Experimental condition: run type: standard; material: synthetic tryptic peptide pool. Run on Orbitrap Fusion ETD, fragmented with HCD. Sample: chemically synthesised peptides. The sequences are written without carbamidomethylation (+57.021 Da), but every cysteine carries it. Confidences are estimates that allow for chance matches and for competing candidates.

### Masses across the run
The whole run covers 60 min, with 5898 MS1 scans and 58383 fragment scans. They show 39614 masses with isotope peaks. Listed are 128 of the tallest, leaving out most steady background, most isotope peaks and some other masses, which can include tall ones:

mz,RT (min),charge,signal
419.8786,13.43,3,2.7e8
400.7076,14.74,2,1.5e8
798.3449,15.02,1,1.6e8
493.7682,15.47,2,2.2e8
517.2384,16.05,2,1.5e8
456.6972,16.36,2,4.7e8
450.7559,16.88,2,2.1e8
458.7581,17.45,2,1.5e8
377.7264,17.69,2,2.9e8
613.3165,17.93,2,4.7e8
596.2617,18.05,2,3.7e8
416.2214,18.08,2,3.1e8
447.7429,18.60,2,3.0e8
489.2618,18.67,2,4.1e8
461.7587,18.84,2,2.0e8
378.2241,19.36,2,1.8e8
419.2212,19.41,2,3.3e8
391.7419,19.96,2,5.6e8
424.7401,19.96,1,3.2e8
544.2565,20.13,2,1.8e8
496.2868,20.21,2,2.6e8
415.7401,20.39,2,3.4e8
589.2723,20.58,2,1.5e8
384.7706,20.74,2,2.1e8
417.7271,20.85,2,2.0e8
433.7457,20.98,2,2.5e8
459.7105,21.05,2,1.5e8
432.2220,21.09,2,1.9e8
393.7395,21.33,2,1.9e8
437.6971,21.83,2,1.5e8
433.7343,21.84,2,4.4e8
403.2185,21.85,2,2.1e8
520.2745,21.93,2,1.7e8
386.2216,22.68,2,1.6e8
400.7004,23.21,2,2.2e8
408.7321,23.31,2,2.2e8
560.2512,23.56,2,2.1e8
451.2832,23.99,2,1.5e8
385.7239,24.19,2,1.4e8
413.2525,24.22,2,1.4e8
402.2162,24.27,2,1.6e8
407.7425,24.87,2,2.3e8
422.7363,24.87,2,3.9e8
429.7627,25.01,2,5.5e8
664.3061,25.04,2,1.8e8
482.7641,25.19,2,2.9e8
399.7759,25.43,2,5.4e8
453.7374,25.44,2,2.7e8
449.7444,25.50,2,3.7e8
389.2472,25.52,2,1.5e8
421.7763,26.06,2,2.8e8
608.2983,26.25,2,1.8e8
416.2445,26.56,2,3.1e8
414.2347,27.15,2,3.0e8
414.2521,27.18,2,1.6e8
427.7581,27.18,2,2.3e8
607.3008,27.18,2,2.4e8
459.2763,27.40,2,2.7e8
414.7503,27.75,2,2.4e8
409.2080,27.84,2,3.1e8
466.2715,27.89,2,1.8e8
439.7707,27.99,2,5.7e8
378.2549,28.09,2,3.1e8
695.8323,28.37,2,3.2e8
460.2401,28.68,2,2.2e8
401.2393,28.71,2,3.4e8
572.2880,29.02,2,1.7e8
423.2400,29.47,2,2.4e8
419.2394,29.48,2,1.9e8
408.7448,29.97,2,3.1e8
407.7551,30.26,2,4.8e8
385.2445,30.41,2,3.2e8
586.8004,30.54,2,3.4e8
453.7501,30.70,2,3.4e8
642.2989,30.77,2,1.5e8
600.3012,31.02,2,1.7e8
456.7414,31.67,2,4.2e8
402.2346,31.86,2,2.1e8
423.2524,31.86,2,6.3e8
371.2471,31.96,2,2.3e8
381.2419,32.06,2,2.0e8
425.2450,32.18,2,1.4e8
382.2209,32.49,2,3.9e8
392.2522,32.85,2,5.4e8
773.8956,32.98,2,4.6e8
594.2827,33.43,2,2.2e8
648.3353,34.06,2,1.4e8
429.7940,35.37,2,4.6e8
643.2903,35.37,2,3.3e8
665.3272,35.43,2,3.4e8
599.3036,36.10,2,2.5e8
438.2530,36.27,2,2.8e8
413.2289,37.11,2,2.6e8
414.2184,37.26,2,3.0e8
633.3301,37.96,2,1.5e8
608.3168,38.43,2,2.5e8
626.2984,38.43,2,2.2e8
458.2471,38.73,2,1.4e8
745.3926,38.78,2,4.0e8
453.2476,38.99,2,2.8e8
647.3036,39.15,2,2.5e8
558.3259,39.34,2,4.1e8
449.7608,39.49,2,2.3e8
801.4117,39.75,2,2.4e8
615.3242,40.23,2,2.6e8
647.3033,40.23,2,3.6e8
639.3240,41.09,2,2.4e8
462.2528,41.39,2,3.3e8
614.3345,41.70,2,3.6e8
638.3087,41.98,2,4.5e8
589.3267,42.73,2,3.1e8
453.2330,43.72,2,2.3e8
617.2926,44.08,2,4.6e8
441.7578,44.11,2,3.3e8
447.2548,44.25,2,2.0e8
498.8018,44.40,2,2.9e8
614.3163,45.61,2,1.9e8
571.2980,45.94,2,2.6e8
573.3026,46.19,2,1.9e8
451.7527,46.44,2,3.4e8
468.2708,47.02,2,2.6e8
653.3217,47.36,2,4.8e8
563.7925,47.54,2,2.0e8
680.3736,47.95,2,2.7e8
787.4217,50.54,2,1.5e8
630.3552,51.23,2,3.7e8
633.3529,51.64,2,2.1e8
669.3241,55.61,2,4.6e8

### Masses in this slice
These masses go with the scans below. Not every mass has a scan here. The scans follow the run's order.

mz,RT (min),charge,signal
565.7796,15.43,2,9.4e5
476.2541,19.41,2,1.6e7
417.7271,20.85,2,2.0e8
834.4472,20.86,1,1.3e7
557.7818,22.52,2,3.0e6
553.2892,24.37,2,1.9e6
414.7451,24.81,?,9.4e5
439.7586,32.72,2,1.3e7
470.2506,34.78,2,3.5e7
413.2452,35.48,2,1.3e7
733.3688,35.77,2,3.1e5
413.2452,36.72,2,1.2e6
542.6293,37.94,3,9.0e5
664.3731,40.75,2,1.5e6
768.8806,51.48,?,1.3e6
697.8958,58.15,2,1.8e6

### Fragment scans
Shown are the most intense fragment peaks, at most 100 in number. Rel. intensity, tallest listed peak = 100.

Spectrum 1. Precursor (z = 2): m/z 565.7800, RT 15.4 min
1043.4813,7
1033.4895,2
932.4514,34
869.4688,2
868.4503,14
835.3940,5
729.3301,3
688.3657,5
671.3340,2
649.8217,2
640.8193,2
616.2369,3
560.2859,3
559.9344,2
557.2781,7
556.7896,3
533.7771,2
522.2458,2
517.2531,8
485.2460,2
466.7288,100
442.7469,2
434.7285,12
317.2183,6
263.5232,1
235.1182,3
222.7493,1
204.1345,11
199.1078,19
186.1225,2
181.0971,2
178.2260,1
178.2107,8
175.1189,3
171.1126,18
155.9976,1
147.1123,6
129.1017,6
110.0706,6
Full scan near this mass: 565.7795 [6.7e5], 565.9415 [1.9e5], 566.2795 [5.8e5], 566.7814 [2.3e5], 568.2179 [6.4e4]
Peaks accounted for: 147.1123 = y1 +K, 204.1345 = y2 +G, 317.2183 = y3 +I, 688.3657 = y6 +QNE, 835.3940 = y7 +M[Oxidation], 932.4514 = y8 +P, 466.7288 = y8^2, 1033.4895 = y9 +T, 517.2531 = y9^2, 199.1078 = b2 +PT, 129.1017 = y1-H2O, 186.1225 = y2-H2O, 671.3340 = y6-NH3, 868.4503 = y8-CH4SO, 434.7285 = y8-CH4SO^2, 181.0971 = b2-H2O, 171.1126 = a2, 533.7771 = prec-CH4SO^2, 616.2369 = int PM[Oxidation]QNE
Putative peptide: PTPM[Oxidation]QNEIGK
Confidence: firm

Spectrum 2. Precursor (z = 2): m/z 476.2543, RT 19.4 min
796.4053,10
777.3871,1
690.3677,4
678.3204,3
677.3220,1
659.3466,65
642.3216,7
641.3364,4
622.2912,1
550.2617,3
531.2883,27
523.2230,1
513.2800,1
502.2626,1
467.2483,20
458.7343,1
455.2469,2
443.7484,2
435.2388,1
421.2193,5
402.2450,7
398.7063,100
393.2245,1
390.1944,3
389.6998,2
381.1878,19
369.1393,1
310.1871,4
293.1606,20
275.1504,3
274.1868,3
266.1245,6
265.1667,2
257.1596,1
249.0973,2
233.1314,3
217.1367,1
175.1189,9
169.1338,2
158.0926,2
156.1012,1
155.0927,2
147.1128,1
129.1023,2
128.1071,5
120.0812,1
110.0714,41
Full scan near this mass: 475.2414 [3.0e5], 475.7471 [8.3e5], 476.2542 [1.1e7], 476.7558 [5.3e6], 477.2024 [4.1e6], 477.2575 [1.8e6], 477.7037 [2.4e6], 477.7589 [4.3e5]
Peaks accounted for: 175.1189 = y1 +R, 274.1868 = y2 +V, 402.2450 = y3 +Q, 531.2883 = y4 +E, 659.3466 = y5 +Q, 796.4053 = y6 +H, 398.7063 = y6^2, 156.1012 = b1 +[Acetyl]-L, 293.1606 = b2 +H, 421.2193 = b3 +Q, 550.2617 = b4 +E, 678.3204 = b5 +Q, 777.3871 = b6 +V, 158.0926 = y1-NH3, 257.1596 = y2-NH3, 513.2800 = y4-H2O, 641.3364 = y5-H2O, 642.3216 = y5-NH3, 389.6998 = y6-H2O^2, 390.1944 = y6-NH3^2, 275.1504 = b2-H2O, 128.1071 = a1, 265.1667 = a2, 393.2245 = a3, 467.2483 = prec-H2O^2, 266.1245 = int HQ, 523.2230 = int HQEQ, 110.0714 = immonium H
Putative peptide: [Acetyl]-LHQEQVR
Confidence: good

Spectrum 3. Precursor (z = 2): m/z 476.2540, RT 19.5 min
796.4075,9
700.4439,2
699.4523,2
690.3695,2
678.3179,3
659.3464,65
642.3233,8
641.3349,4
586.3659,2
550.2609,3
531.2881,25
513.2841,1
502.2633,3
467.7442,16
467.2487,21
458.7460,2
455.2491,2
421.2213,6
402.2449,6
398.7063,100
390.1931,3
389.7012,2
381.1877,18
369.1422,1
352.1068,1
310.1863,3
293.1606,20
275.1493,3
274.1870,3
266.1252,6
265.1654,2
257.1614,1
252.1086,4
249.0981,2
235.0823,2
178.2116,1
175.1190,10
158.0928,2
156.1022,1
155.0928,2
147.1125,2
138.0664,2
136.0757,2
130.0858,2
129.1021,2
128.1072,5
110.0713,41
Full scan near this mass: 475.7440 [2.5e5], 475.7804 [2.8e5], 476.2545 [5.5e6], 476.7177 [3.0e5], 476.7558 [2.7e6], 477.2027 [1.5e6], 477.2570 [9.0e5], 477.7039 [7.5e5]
Same precursor as scan 2 and at about the same time. The peaks in common include that scan's b5, y1, y2, y3, y4, y5, y6 and y6^2.
Peaks accounted for: 175.1190 = y1 +R, 274.1870 = y2 +V, 402.2449 = y3 +Q, 531.2881 = y4 +E, 659.3464 = y5 +Q, 796.4075 = y6 +H, 398.7063 = y6^2, 156.1022 = b1 +[Acetyl]-L, 293.1606 = b2 +H, 421.2213 = b3 +Q, 550.2609 = b4 +E, 678.3179 = b5 +Q, 158.0928 = y1-NH3, 257.1614 = y2-NH3, 641.3349 = y5-H2O, 642.3233 = y5-NH3, 389.7012 = y6-H2O^2, 390.1931 = y6-NH3^2, 275.1493 = b2-H2O, 128.1072 = a1, 265.1654 = a2, 467.2487 = prec-H2O^2, 467.7442 = prec-NH3^2, 266.1252 = int HQ, 110.0713 = immonium H
Putative peptide: [Acetyl]-LHQEQVR
Confidence: good

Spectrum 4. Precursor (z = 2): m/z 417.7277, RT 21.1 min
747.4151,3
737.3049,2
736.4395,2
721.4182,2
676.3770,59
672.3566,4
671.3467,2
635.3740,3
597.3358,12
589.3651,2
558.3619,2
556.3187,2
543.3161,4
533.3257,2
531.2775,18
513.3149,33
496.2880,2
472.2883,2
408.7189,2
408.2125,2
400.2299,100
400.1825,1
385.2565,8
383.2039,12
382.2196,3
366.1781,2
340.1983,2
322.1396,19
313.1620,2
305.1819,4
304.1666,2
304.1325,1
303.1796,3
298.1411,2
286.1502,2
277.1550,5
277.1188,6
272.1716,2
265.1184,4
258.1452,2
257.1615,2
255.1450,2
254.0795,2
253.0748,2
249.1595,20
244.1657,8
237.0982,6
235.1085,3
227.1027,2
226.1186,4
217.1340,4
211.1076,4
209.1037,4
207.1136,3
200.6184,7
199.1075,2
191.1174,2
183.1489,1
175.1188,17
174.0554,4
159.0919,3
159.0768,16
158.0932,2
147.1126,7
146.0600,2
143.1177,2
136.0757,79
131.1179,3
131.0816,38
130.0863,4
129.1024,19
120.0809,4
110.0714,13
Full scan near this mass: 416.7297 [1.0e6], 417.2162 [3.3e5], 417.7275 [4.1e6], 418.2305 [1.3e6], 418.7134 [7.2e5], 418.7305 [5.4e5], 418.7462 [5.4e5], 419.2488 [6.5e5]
Peaks accounted for: 175.1188 = y1 +R, 303.1796 = y2 +Q, 400.2299 = y3 +P, 513.3149 = y4 +L, 257.1615 = y4^2, 676.3770 = y5 +Y, 747.4151 = y6 +A, 159.0768 = b2 +SA, 322.1396 = b3 +Y, 158.0932 = y1-NH3, 286.1502 = y2-NH3, 382.2196 = y3-H2O, 383.2039 = y3-NH3, 496.2880 = y4-NH3, 304.1325 = b3-H2O, 131.0816 = a2, 408.7189 = prec-H2O^2, 207.1136 = int AY-CO, 226.1186 = int PQ, 235.1085 = int AY, 249.1595 = int YL-CO, 277.1550 = int YL, 136.0757 = immonium Y
Putative peptide: SAYLPQR
Confidence: good

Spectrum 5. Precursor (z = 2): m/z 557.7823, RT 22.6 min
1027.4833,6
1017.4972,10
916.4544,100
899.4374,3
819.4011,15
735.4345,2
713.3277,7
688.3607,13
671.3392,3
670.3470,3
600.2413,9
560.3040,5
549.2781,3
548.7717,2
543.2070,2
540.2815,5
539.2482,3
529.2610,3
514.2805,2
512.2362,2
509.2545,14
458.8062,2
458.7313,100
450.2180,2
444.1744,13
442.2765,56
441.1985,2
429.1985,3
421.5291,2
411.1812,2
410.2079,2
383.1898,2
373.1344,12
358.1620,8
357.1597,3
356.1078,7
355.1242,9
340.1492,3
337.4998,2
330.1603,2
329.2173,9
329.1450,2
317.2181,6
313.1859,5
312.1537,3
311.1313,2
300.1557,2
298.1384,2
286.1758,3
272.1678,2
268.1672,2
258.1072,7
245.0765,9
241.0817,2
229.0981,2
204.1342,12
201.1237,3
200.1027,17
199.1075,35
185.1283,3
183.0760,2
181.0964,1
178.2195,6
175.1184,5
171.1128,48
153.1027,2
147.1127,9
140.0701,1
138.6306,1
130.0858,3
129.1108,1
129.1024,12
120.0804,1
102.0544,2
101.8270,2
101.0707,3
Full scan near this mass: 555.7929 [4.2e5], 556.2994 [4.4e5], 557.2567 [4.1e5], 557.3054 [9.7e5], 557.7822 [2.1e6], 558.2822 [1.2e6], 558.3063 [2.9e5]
Compared with scan 1, the neutral mass is about 16.00 Da lighter. Recurring here: scan 1's b2, y1, y2, y3 and y6. Shifted by that mass, divided by the ion's charge: scan 1's y7 to 819.4011, y8 to 916.4544, y8^2 to 458.7313, y9 to 1017.4972, y9^2 to 509.2545.
Peaks accounted for: 147.1127 = y1 +K, 204.1342 = y2 +G, 317.2181 = y3 +I, 560.3040 = y5 +NE, 688.3607 = y6 +Q, 819.4011 = y7 +M, 410.2079 = y7^2, 916.4544 = y8 +P, 458.7313 = y8^2, 1017.4972 = y9 +T, 509.2545 = y9^2, 199.1075 = b2 +PT, 129.1024 = y1-H2O, 130.0858 = y1-NH3, 670.3470 = y6-H2O, 671.3392 = y6-NH3, 450.2180 = y8-NH3^2, 181.0964 = b2-H2O, 171.1128 = a2, 268.1672 = a3, 548.7717 = prec-H2O^2, 229.0981 = int PM, 300.1557 = int EIG, 357.1597 = int PMQ, 600.2413 = int PMQNE, 713.3277 = int PMQNEI, 101.0707 = immonium Q, 102.0544 = immonium E, 549.2781 = prec-H2O^2 13C
Putative peptide: PTPMQNEIGK
Confidence: firm

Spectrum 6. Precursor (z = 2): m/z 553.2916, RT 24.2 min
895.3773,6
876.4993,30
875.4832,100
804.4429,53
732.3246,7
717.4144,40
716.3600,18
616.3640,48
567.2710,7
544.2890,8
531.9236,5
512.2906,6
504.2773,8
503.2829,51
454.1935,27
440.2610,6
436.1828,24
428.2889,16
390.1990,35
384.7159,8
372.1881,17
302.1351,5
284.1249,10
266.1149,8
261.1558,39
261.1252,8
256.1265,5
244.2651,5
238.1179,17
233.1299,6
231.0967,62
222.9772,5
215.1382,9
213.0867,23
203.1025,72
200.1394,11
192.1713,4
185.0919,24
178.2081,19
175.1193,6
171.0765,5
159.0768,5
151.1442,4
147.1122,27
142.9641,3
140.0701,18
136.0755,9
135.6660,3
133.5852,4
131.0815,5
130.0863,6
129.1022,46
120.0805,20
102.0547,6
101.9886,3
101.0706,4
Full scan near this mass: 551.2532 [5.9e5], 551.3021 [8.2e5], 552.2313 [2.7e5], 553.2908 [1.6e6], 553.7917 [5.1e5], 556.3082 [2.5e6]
Peaks accounted for: 147.1122 = y1 +K, 261.1558 = y2 +N, 390.1990 = y3 +E, 503.2829 = y4 +I, 616.3640 = y5 +L, 717.4144 = y6 +T, 804.4429 = y7 +S, 875.4832 = y8 +A, 231.0967 = b2 +ET, 302.1351 = b3 +A, 129.1022 = y1-H2O, 130.0863 = y1-NH3, 372.1881 = y3-H2O, 213.0867 = b2-H2O, 284.1249 = b3-H2O, 102.0547 = a1, 203.1025 = a2, 544.2890 = prec-H2O^2, 131.0815 = int AS-CO, 159.0768 = int AS, 215.1382 = int TL
Putative peptide: ETASTLIENK
Confidence: firm

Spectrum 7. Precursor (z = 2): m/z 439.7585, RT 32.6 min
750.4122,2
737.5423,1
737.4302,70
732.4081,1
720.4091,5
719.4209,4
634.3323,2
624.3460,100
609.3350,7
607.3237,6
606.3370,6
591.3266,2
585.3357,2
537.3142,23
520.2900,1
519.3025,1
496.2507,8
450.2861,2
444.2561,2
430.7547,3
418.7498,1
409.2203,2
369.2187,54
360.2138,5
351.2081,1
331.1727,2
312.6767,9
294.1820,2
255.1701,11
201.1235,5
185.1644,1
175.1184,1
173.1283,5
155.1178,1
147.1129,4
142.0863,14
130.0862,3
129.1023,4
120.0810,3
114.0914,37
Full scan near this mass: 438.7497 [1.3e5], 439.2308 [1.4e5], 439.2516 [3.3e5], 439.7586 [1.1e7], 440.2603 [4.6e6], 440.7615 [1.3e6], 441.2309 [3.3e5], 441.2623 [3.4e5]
Peaks accounted for: 147.1129 = y1 +K, 294.1820 = y2 +F, 450.2861 = y3 +R, 537.3142 = y4 +S, 624.3460 = y5 +S, 312.6767 = y5^2, 737.4302 = y6 +L, 369.2187 = y6^2, 142.0863 = b1 +[Acetyl]-V, 255.1701 = b2 +L, 585.3357 = b5 +SSR, 732.4081 = b6 +F, 129.1023 = y1-H2O, 130.0862 = y1-NH3, 519.3025 = y4-H2O, 520.2900 = y4-NH3, 606.3370 = y5-H2O, 607.3237 = y5-NH3, 719.4209 = y6-H2O, 720.4091 = y6-NH3, 360.2138 = y6-H2O^2, 114.0914 = a1, 430.7547 = prec-H2O^2, 173.1283 = int LS-CO, 201.1235 = int LS, 331.1727 = int SSR, 444.2561 = int LSSR, 120.0810 = immonium F
Putative peptide: [Acetyl]-VLSSRFK
Confidence: fair

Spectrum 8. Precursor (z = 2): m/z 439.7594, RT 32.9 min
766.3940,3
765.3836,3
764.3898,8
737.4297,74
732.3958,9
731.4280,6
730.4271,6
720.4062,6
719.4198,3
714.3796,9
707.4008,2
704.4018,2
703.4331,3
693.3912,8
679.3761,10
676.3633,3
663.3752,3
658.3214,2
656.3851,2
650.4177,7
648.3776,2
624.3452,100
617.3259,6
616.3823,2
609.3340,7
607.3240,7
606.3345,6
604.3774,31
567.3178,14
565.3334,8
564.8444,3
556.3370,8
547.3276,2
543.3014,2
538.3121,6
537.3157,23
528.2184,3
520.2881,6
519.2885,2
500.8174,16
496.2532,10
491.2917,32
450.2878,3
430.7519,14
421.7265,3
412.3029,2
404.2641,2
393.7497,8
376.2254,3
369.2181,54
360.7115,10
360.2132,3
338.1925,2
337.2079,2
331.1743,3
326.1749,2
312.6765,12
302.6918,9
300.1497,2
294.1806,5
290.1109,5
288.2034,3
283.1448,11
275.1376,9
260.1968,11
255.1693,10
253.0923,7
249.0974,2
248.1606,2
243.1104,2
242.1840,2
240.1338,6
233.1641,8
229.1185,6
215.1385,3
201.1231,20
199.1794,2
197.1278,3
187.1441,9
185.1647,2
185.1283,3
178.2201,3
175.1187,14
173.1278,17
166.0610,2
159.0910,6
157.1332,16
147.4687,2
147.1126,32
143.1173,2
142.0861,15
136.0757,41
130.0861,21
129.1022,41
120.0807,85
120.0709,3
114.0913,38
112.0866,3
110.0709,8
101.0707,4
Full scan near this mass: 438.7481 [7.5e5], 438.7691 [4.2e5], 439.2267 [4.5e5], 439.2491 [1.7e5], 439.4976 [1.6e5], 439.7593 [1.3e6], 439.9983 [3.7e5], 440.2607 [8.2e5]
Peaks accounted for: 147.1126 = y1 +K, 294.1806 = y2 +F, 537.3157 = y4 +SR, 624.3452 = y5 +S, 312.6765 = y5^2, 737.4297 = y6 +L, 369.2181 = y6^2, 142.0861 = b1 +[Acetyl]-V, 255.1693 = b2 +L, 732.3958 = b6, 129.1022 = y1-H2O, 130.0861 = y1-NH3, 520.2881 = y4-NH3, 606.3345 = y5-H2O, 607.3240 = y5-NH3, 719.4198 = y6-H2O, 720.4062 = y6-NH3, 360.2132 = y6-H2O^2, 114.0913 = a1, 430.7519 = prec-H2O^2, 173.1278 = int LS-CO, 201.1231 = int LS, 331.1743 = int SSR, 112.0866 = immonium R-NH3, 120.0807 = immonium F
Putative peptide: [Acetyl]-VLSSRFK
Confidence: fair

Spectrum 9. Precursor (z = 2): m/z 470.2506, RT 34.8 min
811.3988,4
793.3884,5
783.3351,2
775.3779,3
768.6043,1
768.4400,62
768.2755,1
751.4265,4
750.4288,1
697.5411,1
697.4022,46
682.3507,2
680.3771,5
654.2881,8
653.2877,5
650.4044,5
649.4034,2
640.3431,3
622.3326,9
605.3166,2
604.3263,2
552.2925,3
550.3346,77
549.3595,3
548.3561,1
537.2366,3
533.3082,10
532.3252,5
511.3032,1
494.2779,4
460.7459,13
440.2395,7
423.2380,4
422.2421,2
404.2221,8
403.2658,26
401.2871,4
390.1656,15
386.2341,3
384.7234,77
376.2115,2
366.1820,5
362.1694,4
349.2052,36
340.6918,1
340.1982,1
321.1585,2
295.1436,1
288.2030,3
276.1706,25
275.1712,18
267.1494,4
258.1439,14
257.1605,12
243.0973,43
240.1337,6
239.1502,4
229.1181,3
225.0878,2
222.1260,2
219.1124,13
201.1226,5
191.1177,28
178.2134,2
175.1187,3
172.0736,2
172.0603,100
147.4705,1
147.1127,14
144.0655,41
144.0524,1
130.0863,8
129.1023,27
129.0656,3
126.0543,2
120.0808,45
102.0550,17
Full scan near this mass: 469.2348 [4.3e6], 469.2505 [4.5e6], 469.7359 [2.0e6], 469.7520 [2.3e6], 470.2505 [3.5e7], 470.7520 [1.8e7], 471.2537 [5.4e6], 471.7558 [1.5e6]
Peaks accounted for: 147.1127 = y1 +K, 275.1712 = y2 +Q, 403.2658 = y3 +K, 550.3346 = y4 +F, 697.4022 = y5 +F, 349.2052 = y5^2, 768.4400 = y6 +A, 384.7234 = y6^2, 172.0603 = b1 +[Acetyl]-E, 243.0973 = b2 +A, 390.1656 = b3 +F, 537.2366 = b4 +F, 793.3884 = b6 +KQ, 129.1023 = y1-H2O, 130.0863 = y1-NH3, 257.1605 = y2-H2O, 258.1439 = y2-NH3, 532.3252 = y4-H2O, 533.3082 = y4-NH3, 680.3771 = y5-NH3, 340.6918 = y5-NH3^2, 376.2115 = y6-NH3^2, 225.0878 = b2-H2O, 775.3779 = b6-H2O, 144.0655 = a1, 362.1694 = a3, 191.1177 = int AF-CO, 219.1124 = int AF, 267.1494 = int FF-CO, 276.1706 = int FK, 295.1436 = int FF, 366.1820 = int AFF, 423.2380 = int FFK, 494.2779 = int AFFK, 102.0550 = immonium E, 120.0808 = immonium F
Putative peptide: [Acetyl]-EAFFKQK
Confidence: good

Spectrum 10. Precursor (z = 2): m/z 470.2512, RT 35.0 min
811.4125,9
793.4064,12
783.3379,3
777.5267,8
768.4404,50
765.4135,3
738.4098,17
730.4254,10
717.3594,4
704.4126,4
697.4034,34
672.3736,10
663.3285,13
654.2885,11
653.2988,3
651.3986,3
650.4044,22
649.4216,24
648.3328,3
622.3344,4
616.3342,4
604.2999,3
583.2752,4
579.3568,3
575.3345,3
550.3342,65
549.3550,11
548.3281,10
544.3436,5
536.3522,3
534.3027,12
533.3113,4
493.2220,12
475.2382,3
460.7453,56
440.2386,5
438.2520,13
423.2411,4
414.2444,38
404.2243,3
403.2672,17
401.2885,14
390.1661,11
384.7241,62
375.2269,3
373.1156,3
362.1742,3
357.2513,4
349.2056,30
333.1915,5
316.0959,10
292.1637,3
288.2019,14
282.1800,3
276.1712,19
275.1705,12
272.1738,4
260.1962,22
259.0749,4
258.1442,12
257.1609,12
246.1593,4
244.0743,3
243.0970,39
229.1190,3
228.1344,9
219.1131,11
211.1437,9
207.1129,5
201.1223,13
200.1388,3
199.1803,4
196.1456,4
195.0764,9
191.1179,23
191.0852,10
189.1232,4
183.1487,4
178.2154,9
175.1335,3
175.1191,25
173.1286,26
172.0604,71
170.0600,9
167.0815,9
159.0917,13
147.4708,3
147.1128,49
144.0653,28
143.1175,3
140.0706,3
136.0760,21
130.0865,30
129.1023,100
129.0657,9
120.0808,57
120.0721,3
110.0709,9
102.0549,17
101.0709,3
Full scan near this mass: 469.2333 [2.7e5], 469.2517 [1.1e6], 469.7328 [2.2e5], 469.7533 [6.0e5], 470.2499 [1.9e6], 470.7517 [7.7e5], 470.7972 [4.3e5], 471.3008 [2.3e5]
Same precursor as scan 9 and at about the same time. Shared peaks include that scan's y1, y2, y3, y4, y5, y5^2, y6 and y6^2.
Peaks accounted for: 147.1128 = y1 +K, 275.1705 = y2 +Q, 403.2672 = y3 +K, 550.3342 = y4 +F, 697.4034 = y5 +F, 349.2056 = y5^2, 768.4404 = y6 +A, 384.7241 = y6^2, 172.0604 = b1 +[Acetyl]-E, 243.0970 = b2 +A, 390.1661 = b3 +F, 129.1023 = y1-H2O, 130.0865 = y1-NH3, 257.1609 = y2-H2O, 258.1442 = y2-NH3, 533.3113 = y4-NH3, 144.0653 = a1, 362.1742 = a3, 191.1179 = int AF-CO, 219.1131 = int AF, 276.1712 = int FK, 423.2411 = int FFK, 101.0709 = immonium Q, 102.0549 = immonium E, 120.0808 = immonium F
Putative peptide: [Acetyl]-EAFFKQK
Confidence: good

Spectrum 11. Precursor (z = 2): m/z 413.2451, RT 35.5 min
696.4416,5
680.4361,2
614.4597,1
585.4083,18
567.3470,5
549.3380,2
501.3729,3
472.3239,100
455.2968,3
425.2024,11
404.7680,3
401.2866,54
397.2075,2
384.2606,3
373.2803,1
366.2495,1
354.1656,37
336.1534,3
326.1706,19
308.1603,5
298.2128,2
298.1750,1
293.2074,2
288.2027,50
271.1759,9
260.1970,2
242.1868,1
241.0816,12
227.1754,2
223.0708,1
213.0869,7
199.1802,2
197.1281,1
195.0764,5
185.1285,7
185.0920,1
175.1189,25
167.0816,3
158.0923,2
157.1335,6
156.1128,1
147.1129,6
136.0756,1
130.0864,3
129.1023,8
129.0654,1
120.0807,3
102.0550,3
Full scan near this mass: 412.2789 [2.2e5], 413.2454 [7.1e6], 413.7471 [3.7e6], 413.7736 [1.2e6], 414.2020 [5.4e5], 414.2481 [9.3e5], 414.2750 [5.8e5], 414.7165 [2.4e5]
Peaks accounted for: 175.1189 = y1 +R, 288.2027 = y2 +L, 401.2866 = y3 +L, 472.3239 = y4 +A, 585.4083 = y5 +I, 293.2074 = y5^2, 696.4416 = y6 +E[Dehydrated], 241.0816 = b2 +EE[Dehydrated], 354.1656 = b3 +I, 425.2024 = b4 +A, 158.0923 = y1-NH3, 271.1759 = y2-NH3, 384.2606 = y3-NH3, 455.2968 = y4-NH3, 223.0708 = b2-H2O, 336.1534 = b3-H2O, 102.0550 = a1, 213.0869 = a2, 326.1706 = a3, 397.2075 = a4, 157.1335 = int IA-CO, 185.1285 = int IA, 199.1802 = int LL-CO, 227.1754 = int LL, 298.2128 = int IAL
Putative peptide: EE[Dehydrated]IALLR
Confidence: speculative
Runners-up: EE[Dehydrated]LALLR [speculative]; E[Dehydrated]EIALLR [speculative]

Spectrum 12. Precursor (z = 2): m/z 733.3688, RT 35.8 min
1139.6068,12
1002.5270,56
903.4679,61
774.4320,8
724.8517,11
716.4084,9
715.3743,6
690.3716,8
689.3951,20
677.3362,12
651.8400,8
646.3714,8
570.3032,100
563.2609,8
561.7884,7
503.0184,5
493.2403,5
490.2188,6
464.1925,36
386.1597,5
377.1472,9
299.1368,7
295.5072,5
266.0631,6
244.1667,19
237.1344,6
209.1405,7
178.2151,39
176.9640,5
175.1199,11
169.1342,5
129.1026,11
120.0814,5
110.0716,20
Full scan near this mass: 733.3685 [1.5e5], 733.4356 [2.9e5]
Peaks accounted for: 175.1199 = y1 +R, 646.3714 = y5, 774.4320 = y6 +Q, 903.4679 = y7 +E, 1002.5270 = y8 +V, 1139.6068 = y9 +H, 570.3032 = y9^2, 651.8400 = y10^2 +Y, 464.1925 = b3 +YYH, 563.2609 = b4 +V, 561.7884 = y9-NH3^2, 299.1368 = a2, 724.8517 = prec-NH3^2, 209.1405 = int HV-CO, 237.1344 = int HV, 110.0716 = immonium H
Putative peptide: YYHVEQLNLMR
Confidence: firm

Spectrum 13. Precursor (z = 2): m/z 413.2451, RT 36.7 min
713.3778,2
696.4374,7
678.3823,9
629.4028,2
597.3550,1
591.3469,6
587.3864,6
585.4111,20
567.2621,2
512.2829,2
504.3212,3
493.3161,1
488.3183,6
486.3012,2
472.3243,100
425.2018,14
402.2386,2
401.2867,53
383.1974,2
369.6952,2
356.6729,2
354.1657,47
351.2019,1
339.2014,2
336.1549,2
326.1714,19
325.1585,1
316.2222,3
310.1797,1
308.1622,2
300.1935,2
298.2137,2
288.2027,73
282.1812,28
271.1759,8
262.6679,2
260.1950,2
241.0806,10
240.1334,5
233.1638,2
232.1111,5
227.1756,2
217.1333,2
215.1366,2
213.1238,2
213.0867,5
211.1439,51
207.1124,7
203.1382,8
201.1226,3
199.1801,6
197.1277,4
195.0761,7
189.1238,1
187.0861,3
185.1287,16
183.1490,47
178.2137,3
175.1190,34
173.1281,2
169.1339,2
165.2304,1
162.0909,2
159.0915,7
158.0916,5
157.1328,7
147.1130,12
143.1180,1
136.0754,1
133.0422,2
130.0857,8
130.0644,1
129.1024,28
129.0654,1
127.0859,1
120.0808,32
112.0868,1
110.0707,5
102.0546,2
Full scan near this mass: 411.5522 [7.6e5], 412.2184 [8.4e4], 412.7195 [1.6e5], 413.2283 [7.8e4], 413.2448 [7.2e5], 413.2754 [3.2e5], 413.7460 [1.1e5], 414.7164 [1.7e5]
Peaks accounted for: 175.1190 = y1 +R, 288.2027 = y2 +L, 401.2867 = y3 +L, 472.3243 = y4 +A, 585.4111 = y5 +I, 696.4374 = y6 +E[Dehydrated], 241.0806 = b2 +EE[Dehydrated], 354.1657 = b3 +I, 425.2018 = b4 +A, 158.0916 = y1-NH3, 271.1759 = y2-NH3, 336.1549 = b3-H2O, 102.0546 = a1, 213.0867 = a2, 326.1714 = a3, 157.1328 = int IA-CO, 185.1287 = int IA, 199.1801 = int LL-CO, 227.1756 = int LL, 298.2137 = int IAL, 112.0868 = immonium R-NH3
Putative peptide: EE[Dehydrated]IALLR
Confidence: speculative
Runners-up: EE[Dehydrated]LALLR [speculative]; E[Dehydrated]EIALLR [speculative]

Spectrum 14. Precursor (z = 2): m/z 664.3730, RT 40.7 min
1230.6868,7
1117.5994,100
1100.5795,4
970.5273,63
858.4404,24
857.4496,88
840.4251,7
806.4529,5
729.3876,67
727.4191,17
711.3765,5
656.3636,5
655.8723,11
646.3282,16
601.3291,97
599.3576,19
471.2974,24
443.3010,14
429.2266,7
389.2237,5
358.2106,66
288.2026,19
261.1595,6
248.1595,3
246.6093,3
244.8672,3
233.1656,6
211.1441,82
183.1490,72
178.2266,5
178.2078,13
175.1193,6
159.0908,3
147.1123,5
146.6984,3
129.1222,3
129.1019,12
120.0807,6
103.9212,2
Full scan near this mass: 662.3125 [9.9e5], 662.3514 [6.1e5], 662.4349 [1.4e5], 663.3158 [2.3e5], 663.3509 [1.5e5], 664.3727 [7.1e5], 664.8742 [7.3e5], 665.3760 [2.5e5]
Peaks accounted for: 175.1193 = y1 +R, 288.2026 = y2 +L, 601.3291 = y5 +PSE, 729.3876 = y6 +Q, 857.4496 = y7 +Q, 429.2266 = y7^2, 970.5273 = y8 +L, 1117.5994 = y9 +F, 1230.6868 = y10 +L, 211.1441 = b2 +PL, 358.2106 = b3 +F, 471.2974 = b4 +L, 599.3576 = b5 +Q, 727.4191 = b6 +Q, 711.3765 = y6-H2O, 840.4251 = y7-NH3, 1100.5795 = y9-NH3, 806.4529 = b7-H2O, 183.1490 = a2, 443.3010 = a4, 233.1656 = int LF-CO, 261.1595 = int LF, 120.0807 = immonium F
Putative peptide: PLFLQQPSELR
Confidence: firm

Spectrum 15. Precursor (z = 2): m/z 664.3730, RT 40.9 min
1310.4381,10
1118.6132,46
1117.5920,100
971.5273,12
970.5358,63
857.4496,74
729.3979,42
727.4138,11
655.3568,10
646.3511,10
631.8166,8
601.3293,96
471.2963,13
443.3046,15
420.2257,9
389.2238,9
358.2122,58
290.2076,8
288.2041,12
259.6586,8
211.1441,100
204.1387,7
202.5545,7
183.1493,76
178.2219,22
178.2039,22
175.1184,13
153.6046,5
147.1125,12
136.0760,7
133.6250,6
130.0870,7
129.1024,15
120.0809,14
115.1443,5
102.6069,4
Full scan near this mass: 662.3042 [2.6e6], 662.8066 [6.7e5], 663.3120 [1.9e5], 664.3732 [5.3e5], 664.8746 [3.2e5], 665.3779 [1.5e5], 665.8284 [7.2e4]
The same precursor as scan 14 and at about the same time. The peaks in common include scan 14's b6, y1, y2, y5, y6, y7, y8 and y9.
Peaks accounted for: 175.1184 = y1 +R, 288.2041 = y2 +L, 601.3293 = y5 +PSE, 729.3979 = y6 +Q, 857.4496 = y7 +Q, 970.5358 = y8 +L, 1117.5920 = y9 +F, 211.1441 = b2 +PL, 358.2122 = b3 +F, 471.2963 = b4 +L, 727.4138 = b6 +QQ, 420.2257 = y7-H2O^2, 183.1493 = a2, 443.3046 = a4, 655.3568 = prec-H2O^2, 120.0809 = immonium F
Putative peptide: PLFLQQPSELR
Confidence: firm

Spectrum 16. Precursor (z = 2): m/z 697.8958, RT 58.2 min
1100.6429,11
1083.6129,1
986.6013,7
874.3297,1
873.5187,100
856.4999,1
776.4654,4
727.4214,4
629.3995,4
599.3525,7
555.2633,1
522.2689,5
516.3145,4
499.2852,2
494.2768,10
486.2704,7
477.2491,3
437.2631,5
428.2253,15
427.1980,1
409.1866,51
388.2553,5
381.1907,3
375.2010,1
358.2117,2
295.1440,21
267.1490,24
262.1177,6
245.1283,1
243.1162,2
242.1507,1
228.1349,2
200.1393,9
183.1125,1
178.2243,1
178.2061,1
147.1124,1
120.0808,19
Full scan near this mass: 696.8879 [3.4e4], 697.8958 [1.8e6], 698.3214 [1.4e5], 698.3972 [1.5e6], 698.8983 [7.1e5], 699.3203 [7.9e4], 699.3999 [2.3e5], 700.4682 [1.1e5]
Peaks accounted for: 147.1124 = y1 +K, 388.2553 = y3 +LQ, 516.3145 = y4 +Q, 629.3995 = y5 +L, 776.4654 = y6 +F, 873.5187 = y7 +P, 437.2631 = y7^2, 986.6013 = y8 +I, 1100.6429 = y9 +N, 295.1440 = b2 +FF, 409.1866 = b3 +N, 522.2689 = b4 +I, 499.2852 = y4-NH3, 856.4999 = y7-NH3, 1083.6129 = y9-NH3, 267.1490 = a2, 381.1907 = a3, 494.2768 = a4, 200.1393 = int NI-CO, 228.1349 = int NI, 242.1507 = int LQ, 245.1283 = int PF, 262.1177 = int FN, 358.2117 = int IPF, 375.2010 = int FNI, 486.2704 = int PFLQ, 599.3525 = int PFLQL, 120.0808 = immonium F
Putative peptide: FFNIPFLQLQK
Confidence: firm

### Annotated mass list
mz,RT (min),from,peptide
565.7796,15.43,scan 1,PTPM[Oxidation]QNEIGK
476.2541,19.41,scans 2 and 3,[Acetyl]-LHQEQVR
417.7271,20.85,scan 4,SAYLPQR
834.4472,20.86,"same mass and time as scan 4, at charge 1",SAYLPQR
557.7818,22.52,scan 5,PTPMQNEIGK
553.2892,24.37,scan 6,ETASTLIENK
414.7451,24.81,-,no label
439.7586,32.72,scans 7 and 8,[Acetyl]-VLSSRFK (uncertain)
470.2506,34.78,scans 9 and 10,[Acetyl]-EAFFKQK
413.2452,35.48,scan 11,EE[Dehydrated]IALLR (site uncertain)
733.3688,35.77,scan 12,YYHVEQLNLMR
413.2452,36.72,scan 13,EE[Dehydrated]IALLR (site uncertain)
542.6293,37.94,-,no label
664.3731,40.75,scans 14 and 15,PLFLQQPSELR
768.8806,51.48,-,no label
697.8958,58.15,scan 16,FFNIPFLQLQK